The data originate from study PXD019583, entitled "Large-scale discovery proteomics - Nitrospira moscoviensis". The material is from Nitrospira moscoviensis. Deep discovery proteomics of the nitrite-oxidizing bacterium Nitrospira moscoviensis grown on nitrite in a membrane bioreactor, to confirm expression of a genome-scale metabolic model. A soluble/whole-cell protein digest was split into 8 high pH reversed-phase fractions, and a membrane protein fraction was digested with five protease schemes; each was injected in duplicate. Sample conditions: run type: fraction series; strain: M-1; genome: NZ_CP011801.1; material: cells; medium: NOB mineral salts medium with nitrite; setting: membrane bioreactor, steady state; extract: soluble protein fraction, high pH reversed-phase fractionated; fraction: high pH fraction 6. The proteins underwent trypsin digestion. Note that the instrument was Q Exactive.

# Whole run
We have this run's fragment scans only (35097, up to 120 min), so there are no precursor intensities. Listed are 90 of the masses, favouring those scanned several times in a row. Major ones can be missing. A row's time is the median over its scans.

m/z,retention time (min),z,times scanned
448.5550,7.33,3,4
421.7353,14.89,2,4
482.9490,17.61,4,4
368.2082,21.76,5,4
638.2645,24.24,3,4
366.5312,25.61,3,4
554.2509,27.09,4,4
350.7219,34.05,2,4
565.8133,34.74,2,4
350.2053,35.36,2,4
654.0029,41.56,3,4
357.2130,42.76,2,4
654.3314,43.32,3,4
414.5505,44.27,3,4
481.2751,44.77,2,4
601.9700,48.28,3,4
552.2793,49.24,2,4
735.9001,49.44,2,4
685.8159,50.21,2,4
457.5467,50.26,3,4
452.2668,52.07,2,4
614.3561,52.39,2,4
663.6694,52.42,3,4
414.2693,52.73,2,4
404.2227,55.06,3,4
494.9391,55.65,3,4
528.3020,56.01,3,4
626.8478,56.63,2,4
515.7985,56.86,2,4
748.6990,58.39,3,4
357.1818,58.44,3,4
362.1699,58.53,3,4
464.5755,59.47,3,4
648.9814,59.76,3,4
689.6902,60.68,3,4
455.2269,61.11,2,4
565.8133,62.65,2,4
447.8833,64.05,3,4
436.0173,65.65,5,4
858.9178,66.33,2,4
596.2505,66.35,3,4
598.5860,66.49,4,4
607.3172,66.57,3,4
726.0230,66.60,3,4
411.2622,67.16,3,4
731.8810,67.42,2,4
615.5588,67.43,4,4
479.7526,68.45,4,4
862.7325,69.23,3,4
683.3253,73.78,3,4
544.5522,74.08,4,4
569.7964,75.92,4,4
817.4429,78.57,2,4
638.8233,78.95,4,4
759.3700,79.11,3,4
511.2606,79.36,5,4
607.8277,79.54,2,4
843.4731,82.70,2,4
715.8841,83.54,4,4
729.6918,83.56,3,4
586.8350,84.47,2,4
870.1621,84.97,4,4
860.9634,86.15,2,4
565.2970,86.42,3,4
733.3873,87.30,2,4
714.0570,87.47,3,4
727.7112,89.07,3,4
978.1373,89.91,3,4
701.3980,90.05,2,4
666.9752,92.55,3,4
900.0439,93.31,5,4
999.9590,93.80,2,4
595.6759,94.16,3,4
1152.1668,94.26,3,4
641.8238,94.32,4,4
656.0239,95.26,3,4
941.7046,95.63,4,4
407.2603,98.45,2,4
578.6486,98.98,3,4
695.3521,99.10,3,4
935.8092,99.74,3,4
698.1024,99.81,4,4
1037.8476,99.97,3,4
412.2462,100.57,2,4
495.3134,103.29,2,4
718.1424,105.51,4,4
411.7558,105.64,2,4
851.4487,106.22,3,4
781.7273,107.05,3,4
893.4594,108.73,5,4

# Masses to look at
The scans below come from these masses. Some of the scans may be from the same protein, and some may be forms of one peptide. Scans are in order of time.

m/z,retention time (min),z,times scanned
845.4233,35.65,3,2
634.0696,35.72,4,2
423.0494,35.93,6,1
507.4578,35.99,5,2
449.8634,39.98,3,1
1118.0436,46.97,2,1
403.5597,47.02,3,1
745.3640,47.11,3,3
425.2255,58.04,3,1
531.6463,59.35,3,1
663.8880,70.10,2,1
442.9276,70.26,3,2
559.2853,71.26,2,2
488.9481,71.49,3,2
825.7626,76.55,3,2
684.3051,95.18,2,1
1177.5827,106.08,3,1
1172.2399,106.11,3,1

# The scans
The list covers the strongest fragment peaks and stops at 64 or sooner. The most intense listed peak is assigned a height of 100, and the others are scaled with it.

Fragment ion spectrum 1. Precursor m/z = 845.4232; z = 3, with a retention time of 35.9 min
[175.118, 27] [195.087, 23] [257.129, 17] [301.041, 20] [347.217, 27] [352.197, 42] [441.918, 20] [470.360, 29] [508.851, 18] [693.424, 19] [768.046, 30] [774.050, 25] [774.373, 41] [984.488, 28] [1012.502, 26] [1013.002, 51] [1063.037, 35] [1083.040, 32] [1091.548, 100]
Marked peaks: 175.118 = y1, 195.087 = int. HG, 347.217 = y5 2+, 352.197 = b3, 693.424 = y5, 1012.502 = y18 2+, 1013.002 = y18 2+ iso1, 1063.037 = y19 2+, 1083.040 = y20-NH3 2+, 1091.548 = y20 2+
Top candidate: TLHGTGGPGYFLSPEPNDRPHKR picked at isotope +1 (60%)
Source protein: Peptidyl-prolyl cis-trans isomerase (ppiC, A0A0K2GG93), if the peptide is right

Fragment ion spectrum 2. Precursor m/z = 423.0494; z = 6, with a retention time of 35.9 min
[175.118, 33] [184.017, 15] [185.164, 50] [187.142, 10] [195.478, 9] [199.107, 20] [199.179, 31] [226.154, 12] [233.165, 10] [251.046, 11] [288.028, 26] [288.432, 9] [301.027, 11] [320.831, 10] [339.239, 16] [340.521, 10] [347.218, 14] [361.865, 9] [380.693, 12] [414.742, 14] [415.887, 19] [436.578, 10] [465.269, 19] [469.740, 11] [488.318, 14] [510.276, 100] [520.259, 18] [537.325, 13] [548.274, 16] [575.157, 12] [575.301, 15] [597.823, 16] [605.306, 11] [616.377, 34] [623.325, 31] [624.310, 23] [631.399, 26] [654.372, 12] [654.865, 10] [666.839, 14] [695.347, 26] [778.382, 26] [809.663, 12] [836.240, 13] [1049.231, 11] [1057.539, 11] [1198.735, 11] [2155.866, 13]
Marked peaks: 175.118 = y1, 187.142 = a2, 340.521 = y8 3+, 347.218 = y5 2+, 380.693 = b9-H2O 2+, 415.887 = y10 3+, 510.276 = b5, 537.325 = y4, 623.325 = y10 2+, 624.310 = b7, 666.839 = y11 2+, 778.382 = b9
Top candidate: TLHGTGGPGYFLSPEPNDRPHKR (90%)
Source protein: Peptidyl-prolyl cis-trans isomerase (ppiC, A0A0K2GG93)

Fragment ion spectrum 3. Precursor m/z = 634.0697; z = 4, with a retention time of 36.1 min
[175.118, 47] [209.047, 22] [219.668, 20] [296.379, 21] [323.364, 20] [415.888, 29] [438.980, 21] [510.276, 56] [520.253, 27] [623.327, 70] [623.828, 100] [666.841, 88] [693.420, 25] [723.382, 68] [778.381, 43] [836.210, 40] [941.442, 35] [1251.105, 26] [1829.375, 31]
The same neutral mass as scan 2, in a different charge state and at about the same time. Shared peaks include that scan's b5, b9, y1, y10 2+, y10 3+ and y11 2+.
Marked peaks: 175.118 = y1, 415.888 = y10 3+, 510.276 = b5, 623.327 = y10 2+, 623.828 = y10 2+ iso1, 666.841 = y11 2+, 693.420 = y5, 723.382 = y12 2+, 778.381 = b9, 941.442 = b10
Top candidate: TLHGTGGPGYFLSPEPNDRPHKR (90%)
Source protein: Peptidyl-prolyl cis-trans isomerase (ppiC, A0A0K2GG93)

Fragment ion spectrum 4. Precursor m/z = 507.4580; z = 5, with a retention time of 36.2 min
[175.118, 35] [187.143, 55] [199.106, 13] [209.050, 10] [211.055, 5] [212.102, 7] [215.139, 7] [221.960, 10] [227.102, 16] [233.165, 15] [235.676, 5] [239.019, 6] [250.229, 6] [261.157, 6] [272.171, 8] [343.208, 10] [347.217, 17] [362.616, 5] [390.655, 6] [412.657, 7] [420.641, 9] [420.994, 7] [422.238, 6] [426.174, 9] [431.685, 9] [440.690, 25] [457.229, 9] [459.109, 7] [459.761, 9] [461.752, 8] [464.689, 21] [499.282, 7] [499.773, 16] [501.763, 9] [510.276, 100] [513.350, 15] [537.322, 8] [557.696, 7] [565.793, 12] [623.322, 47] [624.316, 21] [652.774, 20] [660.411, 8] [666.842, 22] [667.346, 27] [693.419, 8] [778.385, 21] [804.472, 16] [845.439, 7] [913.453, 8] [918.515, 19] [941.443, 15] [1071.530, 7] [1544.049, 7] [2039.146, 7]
The same neutral mass as scan 2, at another charge and at about the same time. The peaks in common include that scan's b5, b7, b9, y1, y4, y5 2+, y10 2+ and y11 2+.
Marked peaks: 175.118 = y1, 187.143 = a2, 199.106 = int. PE-CO, 212.102 = int. PN, 215.139 = b2, 227.102 = int. PE, 233.165 = int. FL-CO, 261.157 = int. FL, 347.217 = y5 2+, 461.752 = y7 2+, 501.763 = y8-NH3 2+, 510.276 = b5, 537.322 = y4, 565.793 = y9-H2O 2+, 623.322 = y10 2+, 624.316 = b7, 666.842 = y11 2+, 667.346 = y11 2+ iso1, 693.419 = y5, 778.385 = b9, 913.453 = a10, 941.443 = b10
Top candidate: TLHGTGGPGYFLSPEPNDRPHKR (99%)
Source protein: Peptidyl-prolyl cis-trans isomerase (ppiC, A0A0K2GG93)

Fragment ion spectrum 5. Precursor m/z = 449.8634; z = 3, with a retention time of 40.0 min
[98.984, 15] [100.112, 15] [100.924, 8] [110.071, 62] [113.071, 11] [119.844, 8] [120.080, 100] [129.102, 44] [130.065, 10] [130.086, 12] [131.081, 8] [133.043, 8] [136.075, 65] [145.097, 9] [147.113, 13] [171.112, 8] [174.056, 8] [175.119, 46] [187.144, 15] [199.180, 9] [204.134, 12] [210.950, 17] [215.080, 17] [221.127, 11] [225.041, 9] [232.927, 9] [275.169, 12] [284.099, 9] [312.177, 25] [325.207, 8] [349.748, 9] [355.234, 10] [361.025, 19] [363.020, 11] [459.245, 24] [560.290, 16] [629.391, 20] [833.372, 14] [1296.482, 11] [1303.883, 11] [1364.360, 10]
Marked peaks: 110.071 = immonium H, 120.080 = immonium F, 136.075 = immonium Y, 175.119 = y1, 312.177 = y2, 459.245 = y3, 560.290 = y4
Top candidate: M[Oxidation]GFYDGTTFHR (90%)
Source protein: Peptidyl-prolyl cis-trans isomerase (ppiC, A0A0K2GG93)

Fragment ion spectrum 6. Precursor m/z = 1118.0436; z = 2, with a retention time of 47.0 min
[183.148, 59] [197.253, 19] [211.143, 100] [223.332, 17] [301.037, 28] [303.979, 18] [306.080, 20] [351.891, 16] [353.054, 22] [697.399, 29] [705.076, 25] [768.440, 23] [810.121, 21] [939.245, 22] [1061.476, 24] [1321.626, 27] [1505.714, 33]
Marked peaks: 183.148 = a2, 211.143 = b2, 697.399 = y6, 768.440 = y7, 1505.714 = y14
Top candidate: PLVGTSSSGQFSC[Carbamidomethyl]ASAAQHTLK picked at isotope +1 (60%)
Source protein: Uncharacterized protein (NITMOv2_2093, A0A0K2GC31), if the peptide is right

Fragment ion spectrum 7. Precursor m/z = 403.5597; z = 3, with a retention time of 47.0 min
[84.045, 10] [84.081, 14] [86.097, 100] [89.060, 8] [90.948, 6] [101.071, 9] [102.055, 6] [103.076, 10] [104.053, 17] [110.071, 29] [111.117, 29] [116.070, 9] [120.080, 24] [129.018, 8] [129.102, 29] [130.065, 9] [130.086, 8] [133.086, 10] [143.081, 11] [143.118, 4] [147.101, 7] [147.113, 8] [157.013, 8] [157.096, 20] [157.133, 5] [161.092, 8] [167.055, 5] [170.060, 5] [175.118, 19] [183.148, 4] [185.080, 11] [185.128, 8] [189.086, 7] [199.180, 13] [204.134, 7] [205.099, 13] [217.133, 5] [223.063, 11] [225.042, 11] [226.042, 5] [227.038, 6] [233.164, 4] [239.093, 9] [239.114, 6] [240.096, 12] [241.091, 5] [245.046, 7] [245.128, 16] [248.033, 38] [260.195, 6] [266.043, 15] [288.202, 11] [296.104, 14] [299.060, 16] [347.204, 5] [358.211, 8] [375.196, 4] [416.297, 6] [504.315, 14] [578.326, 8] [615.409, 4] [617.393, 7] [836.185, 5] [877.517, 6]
Marked peaks: 84.081 = immonium K-NH3, 86.097 = immonium L/I, 104.053 = immonium M, 120.080 = immonium F, 129.102 = y1-H2O, 130.086 = y1-NH3, 147.113 = y1, 205.099 = a2, 615.409 = y6, 877.517 = y8
Top candidate: TMVDFGVAIKK (50%)
Source protein: PDZ domain-containing protein (NITMOv2_3616, A0A0K2GGC6), if the peptide is right

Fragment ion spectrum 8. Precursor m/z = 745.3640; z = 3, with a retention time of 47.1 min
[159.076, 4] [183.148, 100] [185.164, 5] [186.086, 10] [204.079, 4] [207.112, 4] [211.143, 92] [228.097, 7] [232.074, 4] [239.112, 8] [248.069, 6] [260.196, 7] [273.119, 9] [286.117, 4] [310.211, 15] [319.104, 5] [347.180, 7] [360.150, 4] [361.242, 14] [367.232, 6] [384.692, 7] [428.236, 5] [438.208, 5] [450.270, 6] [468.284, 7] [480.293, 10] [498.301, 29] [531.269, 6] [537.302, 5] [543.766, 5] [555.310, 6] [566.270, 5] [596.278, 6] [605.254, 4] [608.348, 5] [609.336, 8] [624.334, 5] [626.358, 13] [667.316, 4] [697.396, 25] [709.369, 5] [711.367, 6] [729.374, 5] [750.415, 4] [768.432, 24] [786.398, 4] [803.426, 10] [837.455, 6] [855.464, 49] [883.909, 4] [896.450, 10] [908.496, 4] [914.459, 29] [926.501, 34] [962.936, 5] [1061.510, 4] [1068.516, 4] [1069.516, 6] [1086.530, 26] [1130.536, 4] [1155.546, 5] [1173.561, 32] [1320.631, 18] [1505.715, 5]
Marked peaks: 159.076 = int. GT, 183.148 = a2, 186.086 = int. GQ, 204.079 = int. C[Carbamidomethyl]A-CO, 211.143 = b2, 232.074 = int. C[Carbamidomethyl]A, 239.112 = int. HT, 248.069 = int. SC[Carbamidomethyl], 260.196 = y2, 273.119 = int. SGQ, 310.211 = b3, 319.104 = int. SC[Carbamidomethyl]A, 360.150 = int. SSGQ, 361.242 = y3, 367.232 = b4, 428.236 = y8 2+, 438.208 = int. AQHT, 450.270 = b5-H2O, 468.284 = b5, 480.293 = y4-H2O, 498.301 = y4, 537.302 = b6-H2O, 543.766 = y10 2+, 555.310 = b6, 608.348 = y5-H2O, 609.336 = y5-NH3, 624.334 = b7-H2O, 626.358 = y5, 697.396 = y6, 711.367 = b8-H2O, 729.374 = b8, 750.415 = y7-H2O, 768.432 = y7, 786.398 = b9, 837.455 = y8-H2O, 855.464 = y8, 883.909 = y17 2+, 896.450 = b10-H2O, 908.496 = y9-H2O, 914.459 = b10, 926.501 = y9, 962.936 = y19 2+, 1068.516 = y10-H2O, 1086.530 = y10, 1130.536 = b12-H2O, 1155.546 = y11-H2O, 1173.561 = y11, 1320.631 = y12, 1505.715 = y14
Top candidate: PLVGTSSSGQFSC[Carbamidomethyl]ASAAQHTLK (99%)
Source protein: Uncharacterized protein (NITMOv2_2093, A0A0K2GC31)

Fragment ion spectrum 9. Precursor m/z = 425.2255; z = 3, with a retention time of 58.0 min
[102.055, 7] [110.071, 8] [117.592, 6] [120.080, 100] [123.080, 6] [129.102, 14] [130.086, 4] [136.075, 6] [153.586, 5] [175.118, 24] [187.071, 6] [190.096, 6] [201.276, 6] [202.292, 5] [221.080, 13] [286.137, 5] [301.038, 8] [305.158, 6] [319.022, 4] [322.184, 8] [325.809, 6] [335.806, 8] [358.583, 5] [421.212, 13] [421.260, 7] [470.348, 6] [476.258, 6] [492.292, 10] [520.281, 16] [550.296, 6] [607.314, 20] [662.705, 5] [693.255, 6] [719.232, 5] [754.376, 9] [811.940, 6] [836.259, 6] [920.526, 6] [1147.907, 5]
Marked peaks: 102.055 = immonium E, 120.080 = immonium F, 136.075 = immonium Y, 175.118 = y1, 187.071 = int. GE, 286.137 = int. GEV, 305.158 = y2-NH3, 322.184 = y2, 421.212 = b3, 421.260 = y3, 492.292 = a4, 520.281 = b4, 550.296 = y4, 607.314 = y5, 754.376 = y6
Top candidate: RYTVFGEVFR (99%)
Source protein: Peptidyl-prolyl cis-trans isomerase (ppiC, A0A0K2GG93)

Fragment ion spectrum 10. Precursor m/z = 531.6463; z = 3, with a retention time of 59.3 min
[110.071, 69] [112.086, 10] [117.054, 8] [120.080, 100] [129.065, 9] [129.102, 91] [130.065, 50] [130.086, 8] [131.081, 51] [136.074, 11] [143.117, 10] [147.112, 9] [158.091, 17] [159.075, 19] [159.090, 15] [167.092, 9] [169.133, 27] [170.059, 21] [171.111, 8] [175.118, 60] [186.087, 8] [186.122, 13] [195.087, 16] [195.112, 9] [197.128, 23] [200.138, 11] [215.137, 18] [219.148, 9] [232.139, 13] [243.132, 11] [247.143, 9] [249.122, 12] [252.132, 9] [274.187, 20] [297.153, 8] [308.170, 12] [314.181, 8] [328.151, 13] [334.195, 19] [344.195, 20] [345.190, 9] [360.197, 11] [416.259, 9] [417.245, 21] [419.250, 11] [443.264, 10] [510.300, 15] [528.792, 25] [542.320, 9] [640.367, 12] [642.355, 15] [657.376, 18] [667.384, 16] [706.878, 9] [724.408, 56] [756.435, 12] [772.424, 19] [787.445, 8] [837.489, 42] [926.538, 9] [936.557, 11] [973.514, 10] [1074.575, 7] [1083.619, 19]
Marked peaks: 110.071 = immonium H, 112.086 = immonium R-NH3, 120.080 = immonium F, 143.117 = int. LG-CO, 158.091 = y1-NH3, 167.092 = int. GH-CO, 169.133 = int. PV-CO, 171.111 = int. LG, 175.118 = y1, 186.087 = int. GQ, 186.122 = b2, 195.087 = int. GH, 197.128 = int. PV, 215.137 = int. LE-CO, 243.132 = int. LE, 247.143 = b5-NH3 2+, 297.153 = b3-NH3, 308.170 = int. LGH, 314.181 = b3, 334.195 = y5 2+, 344.195 = int. PVF, 417.245 = y3, 419.250 = y7 2+, 443.264 = int. PVFV, 510.300 = b5, 542.320 = y9 2+, 640.367 = y11 2+, 657.376 = b6, 667.384 = y5, 724.408 = y6, 756.435 = b7, 837.489 = y7, 926.538 = b9, 936.557 = y8, 1083.619 = y9
Top candidate: KGQPVFVLGHLLER (99%)
Source protein: Uncharacterized protein (NITMOv2_2093, A0A0K2GC31)

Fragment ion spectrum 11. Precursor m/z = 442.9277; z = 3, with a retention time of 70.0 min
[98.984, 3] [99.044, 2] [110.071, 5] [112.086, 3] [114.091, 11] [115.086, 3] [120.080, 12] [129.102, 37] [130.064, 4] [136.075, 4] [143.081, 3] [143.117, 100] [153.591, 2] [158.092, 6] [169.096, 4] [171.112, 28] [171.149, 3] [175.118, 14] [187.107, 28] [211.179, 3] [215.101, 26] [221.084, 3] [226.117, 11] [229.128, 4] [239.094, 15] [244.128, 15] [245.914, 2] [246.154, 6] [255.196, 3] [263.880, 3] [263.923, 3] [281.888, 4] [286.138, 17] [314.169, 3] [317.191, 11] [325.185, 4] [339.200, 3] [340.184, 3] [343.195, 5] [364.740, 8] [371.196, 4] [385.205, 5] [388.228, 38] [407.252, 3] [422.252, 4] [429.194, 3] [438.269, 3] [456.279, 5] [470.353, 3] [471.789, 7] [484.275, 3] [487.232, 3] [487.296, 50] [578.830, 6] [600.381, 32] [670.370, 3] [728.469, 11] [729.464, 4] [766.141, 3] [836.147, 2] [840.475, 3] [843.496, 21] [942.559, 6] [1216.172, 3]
Marked peaks: 112.086 = immonium R-NH3, 115.086 = int. AA-CO, 143.081 = int. AA, 143.117 = a2, 158.092 = y1-NH3, 171.112 = b2, 175.118 = y1, 187.107 = int. DV-CO, 215.101 = int. DV, 229.128 = y2-NH3, 244.128 = int. DK, 246.154 = y2, 286.138 = b3, 314.169 = int. DVV, 317.191 = y3, 343.195 = int. VDK, 364.740 = y7 2+, 371.196 = y4-NH3, 385.205 = b4, 388.228 = y4, 422.252 = y8 2+, 429.194 = int. DVVD, 456.279 = a5, 471.789 = y9 2+, 484.275 = b5, 487.296 = y5, 578.830 = y11 2+, 600.381 = y6, 728.469 = y7, 840.475 = b8, 843.496 = y8, 942.559 = y9
Top candidate: GLDVVDKIVAAAR (99%)
Source protein: Peptidyl-prolyl cis-trans isomerase (ppiC, A0A0K2GG93)

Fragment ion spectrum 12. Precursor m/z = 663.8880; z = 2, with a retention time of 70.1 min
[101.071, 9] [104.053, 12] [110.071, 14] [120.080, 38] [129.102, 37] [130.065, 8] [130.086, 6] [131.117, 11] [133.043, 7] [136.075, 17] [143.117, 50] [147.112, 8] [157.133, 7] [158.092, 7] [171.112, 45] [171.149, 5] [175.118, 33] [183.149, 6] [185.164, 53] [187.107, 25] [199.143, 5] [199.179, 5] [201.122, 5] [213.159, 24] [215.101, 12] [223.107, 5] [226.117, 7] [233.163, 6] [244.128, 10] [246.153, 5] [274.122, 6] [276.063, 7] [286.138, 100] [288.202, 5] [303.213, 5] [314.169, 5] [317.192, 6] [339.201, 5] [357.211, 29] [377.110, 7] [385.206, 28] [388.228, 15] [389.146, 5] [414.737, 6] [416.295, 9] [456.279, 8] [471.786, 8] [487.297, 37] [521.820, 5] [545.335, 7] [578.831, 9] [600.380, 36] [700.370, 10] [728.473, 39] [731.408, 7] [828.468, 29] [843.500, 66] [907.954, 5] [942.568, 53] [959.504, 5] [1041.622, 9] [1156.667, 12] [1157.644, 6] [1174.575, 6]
Same neutral mass as scan 11, at another charge and at about the same time. Recurring here: that scan's y4, y5, y6, y7, y8, y9, y9 2+ and y11 2+.
Marked peaks: 143.117 = a2, 158.092 = y1-NH3, 171.112 = b2, 171.149 = int. VV-CO, 175.118 = y1, 185.164 = int. IV-CO, 187.107 = int. DV-CO, 199.143 = int. VV, 213.159 = int. IV, 215.101 = int. DV, 244.128 = int. DK, 246.153 = y2, 286.138 = b3, 314.169 = int. DVV, 317.192 = y3, 357.211 = a4, 385.206 = b4, 388.228 = y4, 456.279 = int. VDKI, 471.786 = y9 2+, 487.297 = y5, 578.831 = y11 2+, 600.380 = y6, 728.473 = y7, 843.500 = y8, 942.568 = y9, 1156.667 = y11
Top candidate: GLDVVDKIVAAAR (99%)
Source protein: Peptidyl-prolyl cis-trans isomerase (ppiC, A0A0K2GG93)

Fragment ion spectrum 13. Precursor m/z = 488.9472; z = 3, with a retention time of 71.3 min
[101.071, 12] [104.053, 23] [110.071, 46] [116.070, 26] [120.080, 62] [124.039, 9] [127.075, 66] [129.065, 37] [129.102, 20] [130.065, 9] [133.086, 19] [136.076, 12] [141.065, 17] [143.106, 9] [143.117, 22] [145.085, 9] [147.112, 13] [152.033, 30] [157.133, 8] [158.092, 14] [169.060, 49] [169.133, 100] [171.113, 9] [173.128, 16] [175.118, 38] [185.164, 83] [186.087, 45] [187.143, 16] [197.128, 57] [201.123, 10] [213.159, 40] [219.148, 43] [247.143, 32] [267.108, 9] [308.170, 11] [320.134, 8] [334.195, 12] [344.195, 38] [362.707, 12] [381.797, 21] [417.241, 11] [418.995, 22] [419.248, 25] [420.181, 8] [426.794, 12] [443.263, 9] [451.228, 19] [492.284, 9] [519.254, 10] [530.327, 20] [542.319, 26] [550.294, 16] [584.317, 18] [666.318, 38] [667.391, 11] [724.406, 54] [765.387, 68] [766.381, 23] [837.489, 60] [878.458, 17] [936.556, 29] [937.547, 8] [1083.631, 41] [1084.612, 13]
Against scan 10, the neutral mass is about 128.10 Da lighter. The peaks in common include that scan's y5, y5 2+, y6, y7, y7 2+, y8, y9 and y9 2+. Moved by the same mass: scan 10's b3 to 186.087 (b2 here).
Marked peaks: 101.071 = immonium Q, 110.071 = immonium H, 120.080 = immonium F, 158.092 = a2, 169.060 = b2-NH3, 175.118 = y1, 186.087 = b2, 308.170 = int. LGH, 334.195 = y5 2+, 344.195 = int. PVF, 362.707 = y6 2+, 417.241 = y3, 419.248 = y7 2+, 443.263 = int. PVFV, 530.327 = y4, 542.319 = y9 2+, 667.391 = y5, 724.406 = y6, 837.489 = y7, 936.556 = y8, 1083.631 = y9
Top candidate: GQPVFVLGHLLER (99%)
Source protein: Uncharacterized protein (NITMOv2_2093, A0A0K2GC31)

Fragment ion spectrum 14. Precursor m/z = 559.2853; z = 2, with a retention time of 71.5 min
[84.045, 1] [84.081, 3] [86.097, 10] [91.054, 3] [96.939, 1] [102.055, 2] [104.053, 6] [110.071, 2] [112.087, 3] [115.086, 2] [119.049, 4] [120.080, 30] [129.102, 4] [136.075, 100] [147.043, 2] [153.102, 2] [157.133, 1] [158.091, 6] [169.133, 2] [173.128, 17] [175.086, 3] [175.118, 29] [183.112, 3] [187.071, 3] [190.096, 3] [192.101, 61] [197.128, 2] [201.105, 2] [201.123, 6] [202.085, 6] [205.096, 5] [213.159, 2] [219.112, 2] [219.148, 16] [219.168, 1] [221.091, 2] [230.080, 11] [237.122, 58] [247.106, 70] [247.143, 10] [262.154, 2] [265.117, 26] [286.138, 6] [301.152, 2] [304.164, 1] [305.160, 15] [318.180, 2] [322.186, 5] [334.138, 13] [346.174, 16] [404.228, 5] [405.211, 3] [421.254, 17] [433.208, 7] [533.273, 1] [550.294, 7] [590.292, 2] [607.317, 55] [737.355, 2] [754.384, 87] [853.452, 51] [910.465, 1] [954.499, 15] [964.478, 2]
Against scan 9, the neutral mass is about 156.10 Da lighter. The peaks in common include that scan's y1, y2, y3, y4, y5 and y6. Moved by the same mass: that scan's b3 to 265.117 (b2 here).
Marked peaks: 84.045 = immonium E-H2O, 102.055 = immonium E, 112.087 = immonium R-NH3, 120.080 = immonium F, 136.075 = immonium Y, 158.091 = y1-NH3, 173.128 = int. TV-CO, 175.118 = y1, 183.112 = int. TV-H2O, 187.071 = int. GE, 201.123 = int. TV, 205.096 = int. FG, 219.148 = int. VF-CO, 237.122 = a2, 247.106 = b2-H2O, 247.143 = int. VF, 265.117 = b2, 286.138 = int. GEV, 304.164 = y5 2+, 305.160 = y2-NH3, 322.186 = y2, 334.138 = int. FGE, 346.174 = b3-H2O, 404.228 = y3-NH3, 405.211 = int. TVFG, 421.254 = y3, 433.208 = int. VFGE, 533.273 = y4-NH3, 550.294 = y4, 590.292 = y5-NH3, 607.317 = y5, 737.355 = y6-NH3, 754.384 = y6, 853.452 = y7, 954.499 = y8
Top candidate: YTVFGEVFR (99%)
Source protein: Peptidyl-prolyl cis-trans isomerase (ppiC, A0A0K2GG93)

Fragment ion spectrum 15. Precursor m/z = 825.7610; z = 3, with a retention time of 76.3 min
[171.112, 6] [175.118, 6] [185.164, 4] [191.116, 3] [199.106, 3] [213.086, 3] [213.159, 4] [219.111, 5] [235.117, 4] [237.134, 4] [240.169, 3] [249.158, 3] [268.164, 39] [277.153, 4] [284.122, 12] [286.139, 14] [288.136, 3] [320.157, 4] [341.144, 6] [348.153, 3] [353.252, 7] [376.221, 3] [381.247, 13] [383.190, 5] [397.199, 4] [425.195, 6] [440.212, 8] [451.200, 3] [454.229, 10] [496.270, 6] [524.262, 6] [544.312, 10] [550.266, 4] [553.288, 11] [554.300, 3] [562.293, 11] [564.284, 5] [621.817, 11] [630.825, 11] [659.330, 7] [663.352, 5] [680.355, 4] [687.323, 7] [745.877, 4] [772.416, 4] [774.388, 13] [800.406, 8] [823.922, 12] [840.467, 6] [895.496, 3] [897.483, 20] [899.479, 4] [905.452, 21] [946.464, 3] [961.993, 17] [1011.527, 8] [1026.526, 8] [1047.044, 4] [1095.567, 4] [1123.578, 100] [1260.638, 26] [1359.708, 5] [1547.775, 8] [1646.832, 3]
Marked peaks: 171.112 = b2, 175.118 = y1, 185.164 = int. VL-CO, 213.086 = int. DP, 213.159 = int. VL, 235.117 = int. HP, 237.134 = int. VH, 249.158 = int. LY-CO, 268.164 = int. PAV, 277.153 = int. LY, 284.122 = int. DPA, 286.139 = b3, 288.136 = int. VGM, 320.157 = int. YVG, 341.144 = int. GDPA, 376.221 = int. VLY, 381.247 = int. PAVL, 383.190 = b4, 425.195 = int. GMVH, 451.200 = int. YVGM, 454.229 = b5, 544.312 = y5, 562.293 = y11 2+, 621.817 = y12-H2O 2+, 630.825 = y12 2+, 680.355 = y13 2+, 745.877 = y14 2+, 774.388 = y15 2+, 823.922 = y16 2+, 840.467 = y8, 897.483 = y9, 905.452 = y17 2+, 961.993 = y18 2+, 1011.527 = y19 2+, 1026.526 = y10, 1047.044 = y20 2+, 1095.567 = y21 2+, 1123.578 = y11, 1260.638 = y12, 1359.708 = y13, 1547.775 = y15, 1646.832 = y16
Top candidate: IGDPAVLYVGMVHPEGPAQQAGLR (99%)
Source protein: PDZ domain-containing protein (NITMOv2_0141, A0A0K2G6I2)

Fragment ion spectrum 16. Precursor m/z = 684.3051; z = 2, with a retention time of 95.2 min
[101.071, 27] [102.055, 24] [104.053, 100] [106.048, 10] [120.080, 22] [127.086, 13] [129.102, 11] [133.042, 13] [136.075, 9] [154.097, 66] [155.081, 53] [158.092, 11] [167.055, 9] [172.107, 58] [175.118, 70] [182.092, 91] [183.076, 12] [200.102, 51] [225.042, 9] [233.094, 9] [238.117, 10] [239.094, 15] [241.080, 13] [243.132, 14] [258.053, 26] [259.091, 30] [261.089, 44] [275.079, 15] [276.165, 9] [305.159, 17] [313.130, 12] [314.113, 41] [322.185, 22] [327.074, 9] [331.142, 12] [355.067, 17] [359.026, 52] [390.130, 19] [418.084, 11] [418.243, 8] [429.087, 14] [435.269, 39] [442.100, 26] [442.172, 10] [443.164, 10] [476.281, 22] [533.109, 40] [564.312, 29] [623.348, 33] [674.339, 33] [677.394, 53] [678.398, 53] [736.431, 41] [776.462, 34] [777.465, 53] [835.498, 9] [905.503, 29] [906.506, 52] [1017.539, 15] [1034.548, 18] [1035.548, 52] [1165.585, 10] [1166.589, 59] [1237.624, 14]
Marked peaks: 120.080 = immonium F, 133.042 = immonium C(cam), 158.092 = y1-NH3, 175.118 = y1, 258.053 = b3, 276.165 = y2, 418.084 = b4, 476.281 = y4, 533.109 = b5, 623.348 = y5, 736.431 = y6, 835.498 = y7
Top candidate: C[Pyro-carbamidomethyl]GGC[Carbamidomethyl]DVLFSLTR (70%)
Source protein: Uncharacterized protein (NITMOv2_2093, A0A0K2GC31), if the peptide is right

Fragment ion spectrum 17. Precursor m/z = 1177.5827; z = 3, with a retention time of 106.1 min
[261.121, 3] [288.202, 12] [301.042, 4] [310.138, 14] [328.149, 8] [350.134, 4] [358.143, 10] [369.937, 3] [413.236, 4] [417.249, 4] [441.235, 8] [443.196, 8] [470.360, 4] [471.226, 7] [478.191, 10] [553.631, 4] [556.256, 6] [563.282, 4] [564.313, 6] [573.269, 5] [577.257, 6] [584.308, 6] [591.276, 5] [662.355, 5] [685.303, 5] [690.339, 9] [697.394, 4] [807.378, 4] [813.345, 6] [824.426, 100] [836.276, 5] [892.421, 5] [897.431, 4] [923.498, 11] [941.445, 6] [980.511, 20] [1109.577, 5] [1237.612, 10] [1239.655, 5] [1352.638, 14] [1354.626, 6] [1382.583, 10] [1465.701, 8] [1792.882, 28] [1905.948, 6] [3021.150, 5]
Marked peaks: 261.121 = int. PY, 288.202 = y2, 310.138 = int. PTE-H2O, 328.149 = int. PTE, 350.134 = b3, 417.249 = y3, 441.235 = int. LPTE, 478.191 = b5, 556.256 = int. PTEID, 563.282 = a6, 564.313 = y4, 573.269 = b6-H2O, 591.276 = b6, 685.303 = int. PTEIDE, 690.339 = b7, 824.426 = y6, 892.421 = b9-H2O, 923.498 = y7, 980.511 = y8, 1237.612 = y10, 1352.638 = y11, 1792.882 = y15, 1905.948 = y16
Top candidate: FSDGAIVGYDPM[Oxidation]ELLLPTEIDEQGVPYFEIR picked at isotope +1 (90%)
Source protein: Uncharacterized protein (NITMOv2_2093, A0A0K2GC31)

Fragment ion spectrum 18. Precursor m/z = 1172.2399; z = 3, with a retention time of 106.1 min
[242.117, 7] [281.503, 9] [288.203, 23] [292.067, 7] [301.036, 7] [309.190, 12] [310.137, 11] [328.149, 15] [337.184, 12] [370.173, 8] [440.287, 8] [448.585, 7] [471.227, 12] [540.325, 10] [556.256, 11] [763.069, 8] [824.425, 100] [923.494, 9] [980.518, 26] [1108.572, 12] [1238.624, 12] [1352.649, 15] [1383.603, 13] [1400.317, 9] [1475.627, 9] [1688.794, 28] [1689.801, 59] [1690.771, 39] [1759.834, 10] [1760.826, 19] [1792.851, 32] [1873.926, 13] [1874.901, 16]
Marked peaks: 288.203 = y2, 310.137 = int. PTE-H2O, 328.149 = int. PTE, 471.227 = int. PMEL, 556.256 = int. PTEID, 824.425 = y6, 923.494 = y7, 980.518 = y8, 1108.572 = y9, 1352.649 = y11, 1792.851 = y15
Top candidate: FSDGAIVGYDPMELLLPTEIDEQGVPYFEIR picked at isotope +1 (60%)
Source protein: Uncharacterized protein (NITMOv2_2093, A0A0K2GC31), if the peptide is right

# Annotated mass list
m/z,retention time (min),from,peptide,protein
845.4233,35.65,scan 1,TLHGTGGPGYFLSPEPNDRPHKR picked at isotope +1 (uncertain),"ppiC, if the peptide is right"
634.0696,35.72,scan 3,TLHGTGGPGYFLSPEPNDRPHKR,ppiC
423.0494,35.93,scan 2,TLHGTGGPGYFLSPEPNDRPHKR,ppiC
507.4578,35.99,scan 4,TLHGTGGPGYFLSPEPNDRPHKR,ppiC
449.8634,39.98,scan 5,M[Oxidation]GFYDGTTFHR,ppiC
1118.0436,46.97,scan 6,PLVGTSSSGQFSC[Carbamidomethyl]ASAAQHTLK picked at isotope +1 (uncertain),"Uncharacterized protein (A0A0K2GC31), if the peptide is right"
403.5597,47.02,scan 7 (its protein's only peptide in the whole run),TMVDFGVAIKK (uncertain),"PDZ domain-containing protein (A0A0K2GGC6), if the peptide is right (rests on one peptide)"
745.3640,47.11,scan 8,PLVGTSSSGQFSC[Carbamidomethyl]ASAAQHTLK,Uncharacterized protein (A0A0K2GC31)
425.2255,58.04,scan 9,RYTVFGEVFR,ppiC
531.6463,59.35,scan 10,KGQPVFVLGHLLER,Uncharacterized protein (A0A0K2GC31)
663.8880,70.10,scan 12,GLDVVDKIVAAAR,ppiC
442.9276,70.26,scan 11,GLDVVDKIVAAAR,ppiC
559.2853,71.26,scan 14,YTVFGEVFR,ppiC
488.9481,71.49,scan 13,GQPVFVLGHLLER,Uncharacterized protein (A0A0K2GC31)
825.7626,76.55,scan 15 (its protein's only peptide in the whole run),IGDPAVLYVGMVHPEGPAQQAGLR,PDZ domain-containing protein (A0A0K2G6I2) (rests on one peptide)
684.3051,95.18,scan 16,C[Pyro-carbamidomethyl]GGC[Carbamidomethyl]DVLFSLTR (uncertain),"Uncharacterized protein (A0A0K2GC31), if the peptide is right"
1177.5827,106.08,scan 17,FSDGAIVGYDPM[Oxidation]ELLLPTEIDEQGVPYFEIR picked at isotope +1,Uncharacterized protein (A0A0K2GC31)
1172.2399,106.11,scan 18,FSDGAIVGYDPMELLLPTEIDEQGVPYFEIR picked at isotope +1 (uncertain),"Uncharacterized protein (A0A0K2GC31), if the peptide is right"

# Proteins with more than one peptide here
- Scans 2, 3, 4, 5, 9, 11, 12 and 14: 5 peptides of Peptidyl-prolyl cis-trans isomerase (ppiC, A0A0K2GG93). These scans cover residues 58-68, 88-110 and 148-170 of its 188 residues. Scan 1 may belong here too.
- Scans 8, 10, 13 and 17: 4 peptides of Uncharacterized protein (NITMOv2_2093, A0A0K2GC31). These scans cover residues 2-23, 30-43 and 62-92 of its 121 residues. Scans 6, 16 and 18 may belong here too.